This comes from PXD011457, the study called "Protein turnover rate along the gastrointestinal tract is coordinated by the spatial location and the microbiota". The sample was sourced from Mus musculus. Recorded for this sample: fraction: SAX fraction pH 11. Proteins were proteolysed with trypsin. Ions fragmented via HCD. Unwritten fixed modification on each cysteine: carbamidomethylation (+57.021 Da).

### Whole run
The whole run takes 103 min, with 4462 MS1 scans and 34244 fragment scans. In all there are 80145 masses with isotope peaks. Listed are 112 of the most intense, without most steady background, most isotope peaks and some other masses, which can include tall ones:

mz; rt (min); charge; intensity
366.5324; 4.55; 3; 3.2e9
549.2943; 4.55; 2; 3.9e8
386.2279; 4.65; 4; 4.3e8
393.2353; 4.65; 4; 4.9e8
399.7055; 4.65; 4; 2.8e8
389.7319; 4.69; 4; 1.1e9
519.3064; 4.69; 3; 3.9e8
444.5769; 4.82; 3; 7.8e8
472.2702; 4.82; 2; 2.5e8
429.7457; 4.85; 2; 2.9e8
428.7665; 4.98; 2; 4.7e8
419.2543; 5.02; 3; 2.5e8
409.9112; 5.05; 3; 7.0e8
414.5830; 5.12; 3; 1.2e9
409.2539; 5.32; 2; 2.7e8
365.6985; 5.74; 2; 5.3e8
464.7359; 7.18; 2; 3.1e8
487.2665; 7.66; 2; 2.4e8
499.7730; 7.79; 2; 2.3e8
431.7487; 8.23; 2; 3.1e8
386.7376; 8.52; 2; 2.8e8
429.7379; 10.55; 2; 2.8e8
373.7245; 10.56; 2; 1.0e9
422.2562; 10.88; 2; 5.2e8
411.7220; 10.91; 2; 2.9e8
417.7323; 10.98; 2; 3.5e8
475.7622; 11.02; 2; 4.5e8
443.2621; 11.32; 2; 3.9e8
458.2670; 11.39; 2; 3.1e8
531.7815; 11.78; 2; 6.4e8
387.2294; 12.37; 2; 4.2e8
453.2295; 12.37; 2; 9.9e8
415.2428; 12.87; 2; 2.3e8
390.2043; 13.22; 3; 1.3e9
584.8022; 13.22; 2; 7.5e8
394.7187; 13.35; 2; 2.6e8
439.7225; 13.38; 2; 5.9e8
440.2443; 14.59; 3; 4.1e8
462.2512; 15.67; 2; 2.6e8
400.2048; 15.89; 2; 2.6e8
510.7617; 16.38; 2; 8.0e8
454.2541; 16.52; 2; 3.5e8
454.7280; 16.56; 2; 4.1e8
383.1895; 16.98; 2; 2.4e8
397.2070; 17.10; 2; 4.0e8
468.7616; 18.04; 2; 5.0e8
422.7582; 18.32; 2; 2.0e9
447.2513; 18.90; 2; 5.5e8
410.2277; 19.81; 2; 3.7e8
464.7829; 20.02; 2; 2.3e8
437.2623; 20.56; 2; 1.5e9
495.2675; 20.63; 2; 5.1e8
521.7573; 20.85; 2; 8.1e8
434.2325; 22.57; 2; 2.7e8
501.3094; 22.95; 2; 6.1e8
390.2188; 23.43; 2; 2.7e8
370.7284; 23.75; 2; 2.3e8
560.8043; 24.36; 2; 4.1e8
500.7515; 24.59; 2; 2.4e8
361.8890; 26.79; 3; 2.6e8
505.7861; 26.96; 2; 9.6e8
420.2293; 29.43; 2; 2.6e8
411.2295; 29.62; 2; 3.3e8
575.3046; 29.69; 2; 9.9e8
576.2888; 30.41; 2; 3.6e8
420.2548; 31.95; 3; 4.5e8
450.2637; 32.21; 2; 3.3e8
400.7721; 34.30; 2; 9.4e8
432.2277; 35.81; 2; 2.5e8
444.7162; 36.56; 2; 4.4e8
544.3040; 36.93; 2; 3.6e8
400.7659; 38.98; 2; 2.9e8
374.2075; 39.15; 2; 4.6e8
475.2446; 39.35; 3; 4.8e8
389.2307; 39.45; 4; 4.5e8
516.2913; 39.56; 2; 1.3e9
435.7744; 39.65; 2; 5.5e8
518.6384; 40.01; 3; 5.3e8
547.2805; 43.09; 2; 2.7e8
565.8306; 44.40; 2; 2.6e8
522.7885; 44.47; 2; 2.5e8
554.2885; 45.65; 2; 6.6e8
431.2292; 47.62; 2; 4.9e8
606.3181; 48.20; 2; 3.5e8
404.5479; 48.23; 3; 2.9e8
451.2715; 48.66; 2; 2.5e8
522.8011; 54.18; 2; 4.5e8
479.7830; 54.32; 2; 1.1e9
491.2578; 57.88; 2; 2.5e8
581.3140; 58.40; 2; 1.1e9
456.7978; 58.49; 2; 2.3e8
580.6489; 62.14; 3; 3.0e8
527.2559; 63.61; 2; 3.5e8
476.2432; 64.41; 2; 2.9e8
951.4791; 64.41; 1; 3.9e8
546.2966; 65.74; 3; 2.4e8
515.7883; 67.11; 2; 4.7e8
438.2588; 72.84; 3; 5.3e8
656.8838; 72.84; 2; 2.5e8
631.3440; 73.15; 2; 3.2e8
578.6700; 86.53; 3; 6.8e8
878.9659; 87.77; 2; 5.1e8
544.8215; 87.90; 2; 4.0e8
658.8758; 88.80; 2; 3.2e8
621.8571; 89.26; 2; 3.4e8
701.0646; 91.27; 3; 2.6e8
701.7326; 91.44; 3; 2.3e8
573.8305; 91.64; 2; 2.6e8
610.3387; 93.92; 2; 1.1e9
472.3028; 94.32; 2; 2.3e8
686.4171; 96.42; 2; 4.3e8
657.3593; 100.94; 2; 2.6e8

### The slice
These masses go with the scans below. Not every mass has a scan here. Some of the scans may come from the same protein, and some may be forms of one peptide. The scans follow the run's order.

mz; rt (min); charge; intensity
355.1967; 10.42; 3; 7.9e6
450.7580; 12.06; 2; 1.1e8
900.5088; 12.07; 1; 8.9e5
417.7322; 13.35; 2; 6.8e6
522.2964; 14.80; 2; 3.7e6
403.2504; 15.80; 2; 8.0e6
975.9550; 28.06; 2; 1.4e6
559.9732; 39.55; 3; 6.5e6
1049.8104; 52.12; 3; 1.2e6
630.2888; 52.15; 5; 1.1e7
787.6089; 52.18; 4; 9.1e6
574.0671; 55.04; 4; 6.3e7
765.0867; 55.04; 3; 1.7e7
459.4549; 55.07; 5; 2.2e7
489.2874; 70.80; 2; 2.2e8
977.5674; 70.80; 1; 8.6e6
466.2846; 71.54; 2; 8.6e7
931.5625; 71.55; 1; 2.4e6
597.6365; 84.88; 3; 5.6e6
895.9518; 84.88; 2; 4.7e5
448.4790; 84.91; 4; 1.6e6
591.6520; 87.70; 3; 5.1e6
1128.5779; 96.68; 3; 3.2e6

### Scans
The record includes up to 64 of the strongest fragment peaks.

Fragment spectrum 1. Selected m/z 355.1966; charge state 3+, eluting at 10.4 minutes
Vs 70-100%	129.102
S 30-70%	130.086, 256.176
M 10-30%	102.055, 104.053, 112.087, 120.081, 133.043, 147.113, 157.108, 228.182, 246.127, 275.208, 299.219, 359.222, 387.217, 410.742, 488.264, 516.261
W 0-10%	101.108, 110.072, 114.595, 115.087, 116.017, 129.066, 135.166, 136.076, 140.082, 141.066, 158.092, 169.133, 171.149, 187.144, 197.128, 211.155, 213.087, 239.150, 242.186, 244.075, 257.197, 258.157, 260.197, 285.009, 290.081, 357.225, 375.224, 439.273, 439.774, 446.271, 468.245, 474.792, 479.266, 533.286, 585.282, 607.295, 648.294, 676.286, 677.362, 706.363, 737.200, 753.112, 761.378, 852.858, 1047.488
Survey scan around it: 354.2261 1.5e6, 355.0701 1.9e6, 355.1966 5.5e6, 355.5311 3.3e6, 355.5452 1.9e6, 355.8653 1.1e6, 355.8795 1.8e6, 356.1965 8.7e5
Peak annotations: y1 +K (147.113) | y2 +K (275.208) | y5 +ECL (677.362) | b2 +RV (256.176) | b3 +M (387.217) | b4 +E (516.261) | b5 +C (676.286) | y1-H2O (129.102) | y1-NH3 (130.086) | y2-H2O (257.197) | b2-NH3 (239.150) | b2-NH3++ (120.081) | a2 (228.182) | a3 (359.222) | a4 (488.264) | a5 (648.294) | imm(K) (101.108) | imm(E) (102.055) | imm(M) (104.053) | imm(R-NH3) (112.087) | imm(C(cam)) (133.043)
Potential peptides: {"RVMECLKK": 0.99}

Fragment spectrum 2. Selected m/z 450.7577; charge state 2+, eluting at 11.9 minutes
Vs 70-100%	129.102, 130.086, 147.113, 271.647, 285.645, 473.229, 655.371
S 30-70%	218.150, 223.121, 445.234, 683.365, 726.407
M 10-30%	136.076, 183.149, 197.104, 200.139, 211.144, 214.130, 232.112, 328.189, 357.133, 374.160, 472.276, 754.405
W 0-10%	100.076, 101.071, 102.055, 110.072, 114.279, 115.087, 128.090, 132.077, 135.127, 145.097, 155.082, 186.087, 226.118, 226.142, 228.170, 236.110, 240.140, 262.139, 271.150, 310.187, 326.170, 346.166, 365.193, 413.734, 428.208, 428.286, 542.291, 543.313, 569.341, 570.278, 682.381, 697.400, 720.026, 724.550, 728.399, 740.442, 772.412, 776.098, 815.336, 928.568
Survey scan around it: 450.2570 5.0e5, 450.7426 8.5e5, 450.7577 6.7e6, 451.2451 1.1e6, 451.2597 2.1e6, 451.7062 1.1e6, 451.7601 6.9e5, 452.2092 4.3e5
Peak annotations: y1 +K (147.113) | y2 +A (218.150) | y4 +PL (428.286) | b2 +GR (214.130) | b3 +C (374.160) | b4 +V (473.229) | b5 +P (570.278) | b5++ (285.645) | b6 +L (683.365) | b7 +A (754.405) | y1-H2O (129.102) | y1-NH3 (130.086) | y2-H2O (200.139) | y7-NH3++ (413.734) | b2-NH3 (197.104) | b3-NH3 (357.133) | a3 (346.166) | a4 (445.234) | a5 (542.291) | a6 (655.371) | a7 (726.407) | int PL-CO (183.149) | int PL (211.144)
Potential peptides: {"GRCVPLAK": 0.99}

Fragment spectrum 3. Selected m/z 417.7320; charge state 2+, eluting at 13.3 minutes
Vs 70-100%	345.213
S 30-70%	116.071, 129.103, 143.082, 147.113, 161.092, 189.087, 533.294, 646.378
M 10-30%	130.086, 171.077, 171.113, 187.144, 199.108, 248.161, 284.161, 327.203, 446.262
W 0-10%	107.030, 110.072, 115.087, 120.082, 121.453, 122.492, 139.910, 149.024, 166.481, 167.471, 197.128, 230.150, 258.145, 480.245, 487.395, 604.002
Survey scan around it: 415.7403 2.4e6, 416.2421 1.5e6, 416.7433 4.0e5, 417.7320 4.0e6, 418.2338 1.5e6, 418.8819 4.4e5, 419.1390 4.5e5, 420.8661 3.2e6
Peak annotations: y1 +K (147.113) | y2 +T (248.161) | y3 +P (345.213) | y4 +T (446.262) | y5 +S (533.294) | y6 +L (646.378) | b2 +ST (189.087) | y1-H2O (129.103) | y1-NH3 (130.086) | y2-H2O (230.150) | y3-H2O (327.203) | y5-H2O++ (258.145) | b2-H2O (171.077) | b3-H2O (284.161) | a2 (161.092) | int TP-CO (171.113) | int TP (199.108)
Potential peptides: {"STLSTPTK": 0.98}

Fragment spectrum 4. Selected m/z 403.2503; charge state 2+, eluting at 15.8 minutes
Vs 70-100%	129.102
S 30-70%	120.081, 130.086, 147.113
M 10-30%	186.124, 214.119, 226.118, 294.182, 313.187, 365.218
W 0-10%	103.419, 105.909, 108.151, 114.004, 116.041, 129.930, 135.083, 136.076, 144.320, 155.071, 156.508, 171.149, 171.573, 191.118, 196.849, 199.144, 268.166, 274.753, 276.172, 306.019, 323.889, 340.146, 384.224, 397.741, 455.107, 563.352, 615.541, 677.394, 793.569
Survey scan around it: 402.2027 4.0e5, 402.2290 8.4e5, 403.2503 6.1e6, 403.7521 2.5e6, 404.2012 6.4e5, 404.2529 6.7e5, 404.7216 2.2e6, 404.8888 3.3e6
Peak annotations: y1 +K (147.113) | y2 +F (294.182) | y3 +A (365.218) | y5 +VV (563.352) | y6 +N (677.394) | y1-H2O (129.102) | y1-NH3 (130.086) | y2-H2O (276.172) | b2-NH3 (226.118) | int VV-CO (171.149) | int NV-CO (186.124) | int VV (199.144) | int NV (214.119) | int NVV (313.187) | int NVVA (384.224) | imm(F) (120.081)
Potential peptides: {"KNVVAFK": 0.99}

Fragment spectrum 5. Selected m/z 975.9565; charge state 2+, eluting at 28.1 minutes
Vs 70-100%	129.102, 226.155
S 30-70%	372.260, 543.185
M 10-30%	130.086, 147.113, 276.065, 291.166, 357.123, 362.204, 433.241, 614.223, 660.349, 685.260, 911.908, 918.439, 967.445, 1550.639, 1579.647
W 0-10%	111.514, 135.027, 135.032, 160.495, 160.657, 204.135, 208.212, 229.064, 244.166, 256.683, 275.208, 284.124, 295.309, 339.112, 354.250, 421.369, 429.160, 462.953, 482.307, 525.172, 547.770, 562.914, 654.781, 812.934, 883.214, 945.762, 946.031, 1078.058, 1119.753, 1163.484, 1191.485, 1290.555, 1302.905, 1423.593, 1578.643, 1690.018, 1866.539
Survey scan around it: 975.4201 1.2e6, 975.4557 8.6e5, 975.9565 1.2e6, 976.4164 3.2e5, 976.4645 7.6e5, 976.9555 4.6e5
Peak annotations: y1 +K (147.113) | y2 +K (275.208) | y3 +P (372.260) | y5 +CQ (660.349) | b2 +DC (276.065) | b11 (1191.485) | b12 +V (1290.555) | b14 +CQ (1578.643) | y1-H2O (129.102) | y1-NH3 (130.086) | y3-H2O (354.250) | y4-H2O (482.307) | b3-H2O (357.123) | a11 (1163.484) | b14 isotope (1579.647)
Potential peptides: {"DCVCREGGSGIVCQPKK at M+1": 0.90}

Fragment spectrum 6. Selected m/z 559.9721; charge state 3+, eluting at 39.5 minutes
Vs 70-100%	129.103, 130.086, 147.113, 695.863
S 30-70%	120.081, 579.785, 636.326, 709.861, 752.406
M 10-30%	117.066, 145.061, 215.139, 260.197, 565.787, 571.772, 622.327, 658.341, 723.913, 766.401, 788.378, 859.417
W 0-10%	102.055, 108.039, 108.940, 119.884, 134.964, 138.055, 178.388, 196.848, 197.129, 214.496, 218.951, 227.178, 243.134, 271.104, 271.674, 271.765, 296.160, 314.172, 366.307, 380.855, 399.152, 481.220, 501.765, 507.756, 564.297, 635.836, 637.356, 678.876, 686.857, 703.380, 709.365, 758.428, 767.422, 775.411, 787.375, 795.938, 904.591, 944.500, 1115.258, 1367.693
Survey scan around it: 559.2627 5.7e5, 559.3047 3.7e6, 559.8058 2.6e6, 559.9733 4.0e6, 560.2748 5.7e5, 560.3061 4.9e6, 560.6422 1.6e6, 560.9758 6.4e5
Peak annotations: y1 +K (147.113) | y2 +L (260.197) | y12++ (723.913) | y13++ +S (767.422) | y14++ +G (795.938) | b2 +SG (145.061) | b11++ (579.785) | b12++ +L (636.326) | b13++ +F (709.861) | b14++ +L (766.401) | y1-H2O (129.103) | y1-NH3 (130.086) | y10-NH3++ (637.356) | y13-H2O++ (758.428) | b4-H2O (271.104) | a2 (117.066) | int EL-CO (215.139) | int EL (243.134) | imm(E) (102.055) | imm(F) (120.081)
Potential peptides: {"SGSGVNNRRTELFLK": 0.99}

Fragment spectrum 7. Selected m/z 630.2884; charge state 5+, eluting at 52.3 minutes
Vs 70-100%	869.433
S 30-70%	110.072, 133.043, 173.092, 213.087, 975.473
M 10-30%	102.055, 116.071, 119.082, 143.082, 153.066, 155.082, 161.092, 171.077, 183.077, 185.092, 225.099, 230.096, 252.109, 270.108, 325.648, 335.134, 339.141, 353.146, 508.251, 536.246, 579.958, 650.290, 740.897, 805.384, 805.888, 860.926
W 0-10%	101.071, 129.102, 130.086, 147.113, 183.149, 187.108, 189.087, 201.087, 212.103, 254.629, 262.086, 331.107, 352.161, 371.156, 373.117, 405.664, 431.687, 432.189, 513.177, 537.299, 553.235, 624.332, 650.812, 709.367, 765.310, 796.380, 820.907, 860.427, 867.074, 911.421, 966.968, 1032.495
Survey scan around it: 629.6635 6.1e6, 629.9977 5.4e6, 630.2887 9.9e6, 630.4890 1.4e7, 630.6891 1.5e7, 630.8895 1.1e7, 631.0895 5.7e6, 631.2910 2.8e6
Peak annotations: y1 +K (147.113) | y12++ (740.897) | y13++ +C (820.907) | y14++ +P (869.433) | y14+++ (579.958) | y16++ +PD (975.473) | y17++ +N (1032.495) | y20+++ +VSH (796.380) | y22+++ +PD (867.074) | b2 +EA (201.087) | y1-H2O (129.102) | y1-NH3 (130.086) | y14-H2O++ (860.427) | y14-NH3++ (860.926) | y16-NH3++ (966.968) | b2-H2O (183.077) | b3-H2O (270.108) | b4-H2O (371.156) | a1 (102.055) | a2 (173.092) | int ST-CO (161.092) | int ST-H2O (171.077) | int PD-CO (185.092) | int VS (187.108) | int ST (189.087) | int NP (212.103) | int PD (213.087) | int SH (225.099) | int HN (252.109) | int TC (262.086) | int SHN (339.141) | int CPD (373.117) | int PDVSH (536.246) | int HRRS (537.299) | int PDVSHN (650.290) | imm(H) (110.072) | imm(C(cam)) (133.043)
Potential peptides: {"EASTCPDVSHNPDPCSLNPHRRSWAEK": 0.90}

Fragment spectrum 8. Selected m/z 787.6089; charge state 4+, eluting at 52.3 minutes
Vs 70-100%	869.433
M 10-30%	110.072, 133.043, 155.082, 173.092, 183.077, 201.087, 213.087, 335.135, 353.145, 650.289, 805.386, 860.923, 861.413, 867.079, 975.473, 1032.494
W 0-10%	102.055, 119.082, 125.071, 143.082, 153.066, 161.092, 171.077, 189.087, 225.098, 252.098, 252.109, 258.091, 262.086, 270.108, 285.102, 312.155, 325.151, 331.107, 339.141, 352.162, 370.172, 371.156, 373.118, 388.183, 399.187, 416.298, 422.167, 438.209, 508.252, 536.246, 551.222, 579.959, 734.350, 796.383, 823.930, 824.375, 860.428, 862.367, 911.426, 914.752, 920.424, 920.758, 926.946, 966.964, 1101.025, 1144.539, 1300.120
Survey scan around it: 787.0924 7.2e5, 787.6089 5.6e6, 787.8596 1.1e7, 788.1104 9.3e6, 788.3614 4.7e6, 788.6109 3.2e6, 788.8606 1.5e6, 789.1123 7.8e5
Same neutral mass as scan 7, in a different charge state and at about the same time. Recurring here: that scan's b2, y14++, y14+++, y16++, y17++, y20+++ and y22+++.
Peak annotations: y14++ (869.433) | y14+++ (579.959) | y15++ +D (926.946) | y16++ +P (975.473) | y17++ +N (1032.494) | y18++ +H (1101.025) | y18+++ (734.350) | y19++ +S (1144.539) | y20+++ +V (796.383) | y22++ +PD (1300.120) | y22+++ (867.079) | y23+++ +C (920.424) | b2 +EA (201.087) | y14-H2O++ (860.428) | y14-NH3++ (860.923) | y16-NH3++ (966.964) | b2-H2O (183.077) | b3-H2O (270.108) | b4-H2O (371.156) | a1 (102.055) | a2 (173.092) | int ST-CO (161.092) | int ST-H2O (171.077) | int ST (189.087) | int PD (213.087) | int SH (225.098) | int HN (252.109) | int CP (258.091) | int TC (262.086) | int PDV (312.155) | int SHN (339.141) | int CPD (373.118) | int PDVS (399.187) | int VSHN (438.209) | int PDVSH (536.246) | int PDVSHN (650.289) | imm(H) (110.072) | imm(C(cam)) (133.043) | y23+++ isotope (920.758)
Potential peptides: {"EASTCPDVSHNPDPCSLNPHRRSWAEK": 0.90}

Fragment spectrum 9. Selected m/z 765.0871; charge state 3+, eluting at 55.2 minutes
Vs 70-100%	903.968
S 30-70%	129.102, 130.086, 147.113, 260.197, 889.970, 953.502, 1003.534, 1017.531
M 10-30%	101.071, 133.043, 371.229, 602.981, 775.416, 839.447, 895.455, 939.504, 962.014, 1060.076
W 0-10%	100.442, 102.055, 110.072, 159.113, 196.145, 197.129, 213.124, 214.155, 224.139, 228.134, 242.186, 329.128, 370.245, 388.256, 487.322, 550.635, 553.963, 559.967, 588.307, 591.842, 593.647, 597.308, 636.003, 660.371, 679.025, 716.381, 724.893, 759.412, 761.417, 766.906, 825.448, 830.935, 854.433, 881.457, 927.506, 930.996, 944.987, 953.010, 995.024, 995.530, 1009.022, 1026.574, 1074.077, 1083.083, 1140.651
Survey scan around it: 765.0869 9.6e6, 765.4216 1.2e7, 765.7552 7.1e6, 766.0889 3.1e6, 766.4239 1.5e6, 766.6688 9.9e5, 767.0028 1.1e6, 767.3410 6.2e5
Peak annotations: y1 +K (147.113) | y2 +I (260.197) | y3 +Q (388.256) | y4 +V (487.322) | b8 (927.506) | b9 +V (1026.574) | b10++ +R (591.842) | b11++ +H (660.371) | b12++ +E (724.893) | b13++ +T (775.416) | b14++ +Q (839.447) | b15++ +E (903.968) | b16++ +V (953.502) | b17++ +Q (1017.531) | b18++ +I (1074.077) | y1-H2O (129.102) | y1-NH3 (130.086) | y2-H2O (242.186) | y3-H2O (370.245) | y3-NH3 (371.229) | b3-H2O (329.128) | b12-NH3++ (716.381) | b13-NH3++ (766.906) | b14-NH3++ (830.935) | b15-NH3++ (895.455) | b16-NH3++ (944.987) | b17-NH3++ (1009.022) | a2 (159.113) | p-NH3+++ (759.412) | int VQ (228.134) | imm(Q) (101.071) | imm(E) (102.055) | imm(H) (110.072) | imm(C(cam)) (133.043)
Potential peptides: {"VSCPRTLIVRHETQEVQIK": 0.99}

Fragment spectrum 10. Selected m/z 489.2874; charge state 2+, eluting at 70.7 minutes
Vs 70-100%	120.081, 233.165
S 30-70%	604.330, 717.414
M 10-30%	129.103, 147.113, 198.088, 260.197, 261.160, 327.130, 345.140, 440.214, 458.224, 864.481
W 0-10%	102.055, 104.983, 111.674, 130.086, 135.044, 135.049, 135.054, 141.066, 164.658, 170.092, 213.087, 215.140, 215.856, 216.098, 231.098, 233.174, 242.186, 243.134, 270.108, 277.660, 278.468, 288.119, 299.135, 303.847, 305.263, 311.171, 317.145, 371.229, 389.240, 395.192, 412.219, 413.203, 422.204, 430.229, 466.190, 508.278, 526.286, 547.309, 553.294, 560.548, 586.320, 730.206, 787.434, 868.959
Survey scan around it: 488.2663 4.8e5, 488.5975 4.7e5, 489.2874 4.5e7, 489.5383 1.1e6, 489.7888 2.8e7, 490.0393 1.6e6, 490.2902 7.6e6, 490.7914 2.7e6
Peak annotations: y1 +K (147.113) | y2 +L (260.197) | y3 +E (389.240) | y5 +GT (547.309) | y6 +G (604.330) | y7 +I (717.414) | y8 +F (864.481) | b2 +IF (261.160) | y1-H2O (129.103) | y1-NH3 (130.086) | y2-H2O (242.186) | y3-H2O (371.229) | y6-H2O (586.320) | a2 (233.165) | int GGT-H2O (198.088) | int TE-H2O (213.087) | int EL-CO (215.140) | int GGT (216.098) | int TE (231.098) | int EL (243.134) | int GTE-H2O (270.108) | int GTE (288.119) | int GGTE (345.140) | imm(E) (102.055) | imm(F) (120.081)
Potential peptides: {"IFIGGTELK": 0.99}

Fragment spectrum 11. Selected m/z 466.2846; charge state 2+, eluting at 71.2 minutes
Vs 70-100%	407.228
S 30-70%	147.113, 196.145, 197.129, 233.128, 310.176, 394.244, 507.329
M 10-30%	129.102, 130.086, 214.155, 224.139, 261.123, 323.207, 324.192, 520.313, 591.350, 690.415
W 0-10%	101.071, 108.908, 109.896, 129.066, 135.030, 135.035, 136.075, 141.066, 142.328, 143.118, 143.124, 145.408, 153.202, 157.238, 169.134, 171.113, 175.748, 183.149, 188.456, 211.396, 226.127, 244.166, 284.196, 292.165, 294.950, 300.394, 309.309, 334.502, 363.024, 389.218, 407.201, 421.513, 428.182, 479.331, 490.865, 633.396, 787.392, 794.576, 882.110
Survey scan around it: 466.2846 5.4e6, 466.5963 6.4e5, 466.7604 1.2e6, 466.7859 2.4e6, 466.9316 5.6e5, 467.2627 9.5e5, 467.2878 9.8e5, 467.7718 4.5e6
Peak annotations: y1 +K (147.113) | y2 +Y (310.176) | y3 +P (407.228) | y4 +L (520.313) | y5 +A (591.350) | y6 +V (690.415) | y1-H2O (129.102) | y1-NH3 (130.086) | y2-H2O (292.165) | y3-H2O (389.218) | b2-H2O (224.139) | b3-H2O (323.207) | b3-NH3 (324.192) | b4-H2O (394.244) | b5-H2O (507.329) | a1 (101.071) | a2 (214.155) | int VA-CO (143.118) | int VA (171.113) | int PY-CO (233.128) | int PY (261.123) | int LVA (284.196) | imm(Y) (136.075)
Potential peptides: {"QLVALPYK": 0.99}

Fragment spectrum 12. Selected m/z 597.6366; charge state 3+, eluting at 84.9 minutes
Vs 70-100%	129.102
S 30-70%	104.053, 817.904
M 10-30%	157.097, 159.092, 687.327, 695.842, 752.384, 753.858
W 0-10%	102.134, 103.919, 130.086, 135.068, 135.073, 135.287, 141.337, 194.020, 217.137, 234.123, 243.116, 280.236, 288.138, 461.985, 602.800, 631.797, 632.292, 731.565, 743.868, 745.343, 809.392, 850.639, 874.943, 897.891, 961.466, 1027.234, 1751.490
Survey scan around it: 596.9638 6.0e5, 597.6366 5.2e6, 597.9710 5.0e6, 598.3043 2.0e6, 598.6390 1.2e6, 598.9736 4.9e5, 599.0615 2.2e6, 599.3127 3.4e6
Peak annotations: y9++ (602.800) | y10++ +W (695.842) | y11++ +L (752.384) | y12++ +M (817.904) | b2 +GV (157.097) | b3 +M (288.138) | y1-NH3 (130.086) | y10-NH3++ (687.327) | y11-NH3++ (743.868) | y12-NH3++ (809.392) | a2 (129.102) | imm(M) (104.053) | imm(W) (159.092)
Potential peptides: {"GVMLWGWRERVCNK": 0.90}

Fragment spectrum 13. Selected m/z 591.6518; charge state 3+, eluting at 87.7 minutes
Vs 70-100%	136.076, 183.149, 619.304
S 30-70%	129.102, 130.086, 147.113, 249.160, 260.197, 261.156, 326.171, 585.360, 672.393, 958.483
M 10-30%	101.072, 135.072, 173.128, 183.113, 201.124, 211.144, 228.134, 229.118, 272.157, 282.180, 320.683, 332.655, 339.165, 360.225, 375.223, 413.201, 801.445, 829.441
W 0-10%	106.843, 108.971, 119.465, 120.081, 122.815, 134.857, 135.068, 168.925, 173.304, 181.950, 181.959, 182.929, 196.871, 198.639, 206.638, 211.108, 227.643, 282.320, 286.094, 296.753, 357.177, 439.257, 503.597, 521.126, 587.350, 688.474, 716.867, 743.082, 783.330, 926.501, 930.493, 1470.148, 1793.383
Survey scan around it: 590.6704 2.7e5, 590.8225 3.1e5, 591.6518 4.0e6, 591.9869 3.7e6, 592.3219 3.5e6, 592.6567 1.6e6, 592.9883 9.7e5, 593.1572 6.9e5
Peak annotations: y1 +K (147.113) | y2 +N (261.156) | y3 +V (360.225) | y5 +VQ (587.350) | b2 +TV (201.124) | b5 +RMM (619.304) | b7 +PI (829.441) | b8 +E (958.483) | y1-H2O (129.102) | y1-NH3 (130.086) | y8-H2O (926.501) | b2-H2O (183.113) | a2 (173.128) | a7 (801.445) | a8 (930.493) | int EVQ-H2O (339.165) | int EVQ (357.177) | int PIEV (439.257) | imm(Q) (101.072)
Potential peptides: {"TVRMMPIEVEVQVNK": 0.99}

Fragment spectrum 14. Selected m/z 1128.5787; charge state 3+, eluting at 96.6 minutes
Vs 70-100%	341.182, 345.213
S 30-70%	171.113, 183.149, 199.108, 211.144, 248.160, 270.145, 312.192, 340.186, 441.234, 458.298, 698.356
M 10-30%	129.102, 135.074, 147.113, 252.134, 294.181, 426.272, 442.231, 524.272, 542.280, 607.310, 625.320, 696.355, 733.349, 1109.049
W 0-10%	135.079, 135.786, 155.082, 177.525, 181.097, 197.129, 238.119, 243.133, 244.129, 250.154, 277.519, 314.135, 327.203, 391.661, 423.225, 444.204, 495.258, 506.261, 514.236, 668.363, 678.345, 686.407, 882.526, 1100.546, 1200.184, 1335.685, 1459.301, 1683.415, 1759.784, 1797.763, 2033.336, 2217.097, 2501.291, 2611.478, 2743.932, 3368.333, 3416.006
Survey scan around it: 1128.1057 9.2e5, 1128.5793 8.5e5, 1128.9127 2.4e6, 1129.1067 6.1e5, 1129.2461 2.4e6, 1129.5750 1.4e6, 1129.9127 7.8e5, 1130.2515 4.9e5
Peak annotations: y1 +K (147.113) | y2 +T (248.160) | y3 +P (345.213) | y4 +L (458.298) | y6 +LD (686.407) | y8 +PV (882.526) | y20 (2217.097) | y20++ (1109.049) | y25++ (1335.685) | b2 +TP (199.108) | b3 +I (312.192) | b4 +E (441.234) | b5 +T (542.280) | y1-H2O (129.102) | y3-H2O (327.203) | y20-NH3++ (1100.546) | b2-H2O (181.097) | b3-H2O (294.181) | b4-H2O (423.225) | b5-H2O (524.272) | b6-H2O (625.320) | b7-H2O (696.355) | a2 (171.113) | int PG (155.082) | int PI-CO (183.149) | int PV (197.129) | int PI (211.144) | int IE (243.133) | int TAA (244.129) | int TAP-H2O (252.134) | int TAP (270.145) | int PIE (340.186) | int APTA (341.182)
Potential peptides: {"TPIETTAPTAAIPGTNMYNTDRANPVLDLPTK": 0.90}

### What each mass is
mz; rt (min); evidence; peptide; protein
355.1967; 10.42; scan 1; RVMECLKK; Vps35
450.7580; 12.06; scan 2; GRCVPLAK; Muc2
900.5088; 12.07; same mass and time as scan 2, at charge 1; GRCVPLAK; Muc2
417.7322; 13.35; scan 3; STLSTPTK; Muc2 (or a close relative)
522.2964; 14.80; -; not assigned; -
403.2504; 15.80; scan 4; KNVVAFK; Muc2
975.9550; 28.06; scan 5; DCVCREGGSGIVCQPKK at M+1; Muc2
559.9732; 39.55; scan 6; SGSGVNNRRTELFLK; Gosr1
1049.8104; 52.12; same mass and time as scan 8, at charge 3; EASTCPDVSHNPDPCSLNPHRRSWAEK; Muc2
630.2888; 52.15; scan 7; EASTCPDVSHNPDPCSLNPHRRSWAEK; Muc2
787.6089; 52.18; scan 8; EASTCPDVSHNPDPCSLNPHRRSWAEK; Muc2
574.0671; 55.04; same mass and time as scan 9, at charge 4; VSCPRTLIVRHETQEVQIK; Muc2
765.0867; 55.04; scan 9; VSCPRTLIVRHETQEVQIK; Muc2
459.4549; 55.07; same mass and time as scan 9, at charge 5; VSCPRTLIVRHETQEVQIK; Muc2
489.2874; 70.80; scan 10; IFIGGTELK; Muc2
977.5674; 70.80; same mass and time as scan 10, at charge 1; IFIGGTELK; Muc2
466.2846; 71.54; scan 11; QLVALPYK; Muc2
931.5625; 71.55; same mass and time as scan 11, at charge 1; QLVALPYK; Muc2
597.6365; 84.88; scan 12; GVMLWGWRERVCNK; Muc2
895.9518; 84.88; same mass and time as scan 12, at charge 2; GVMLWGWRERVCNK; Muc2
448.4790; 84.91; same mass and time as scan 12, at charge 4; GVMLWGWRERVCNK; Muc2
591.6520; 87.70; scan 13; TVRMMPIEVEVQVNK; Muc2
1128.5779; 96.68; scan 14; TPIETTAPTAAIPGTNMYNTDRANPVLDLPTK; Cdhr2

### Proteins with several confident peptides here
- Scans 2, 3, 4, 5, 7, 8, 9, 10, 11, 12 and 13: 10 peptides of Mucin-2 (Muc2, Q80Z19). These scans cover residues 453-459, 641-654, 708-715, 920-928, 1021-1047, 3800-3807, 3934-3975 and 4233-4249 of its 4576 residues. 1 of the peptides could also come from a close relative.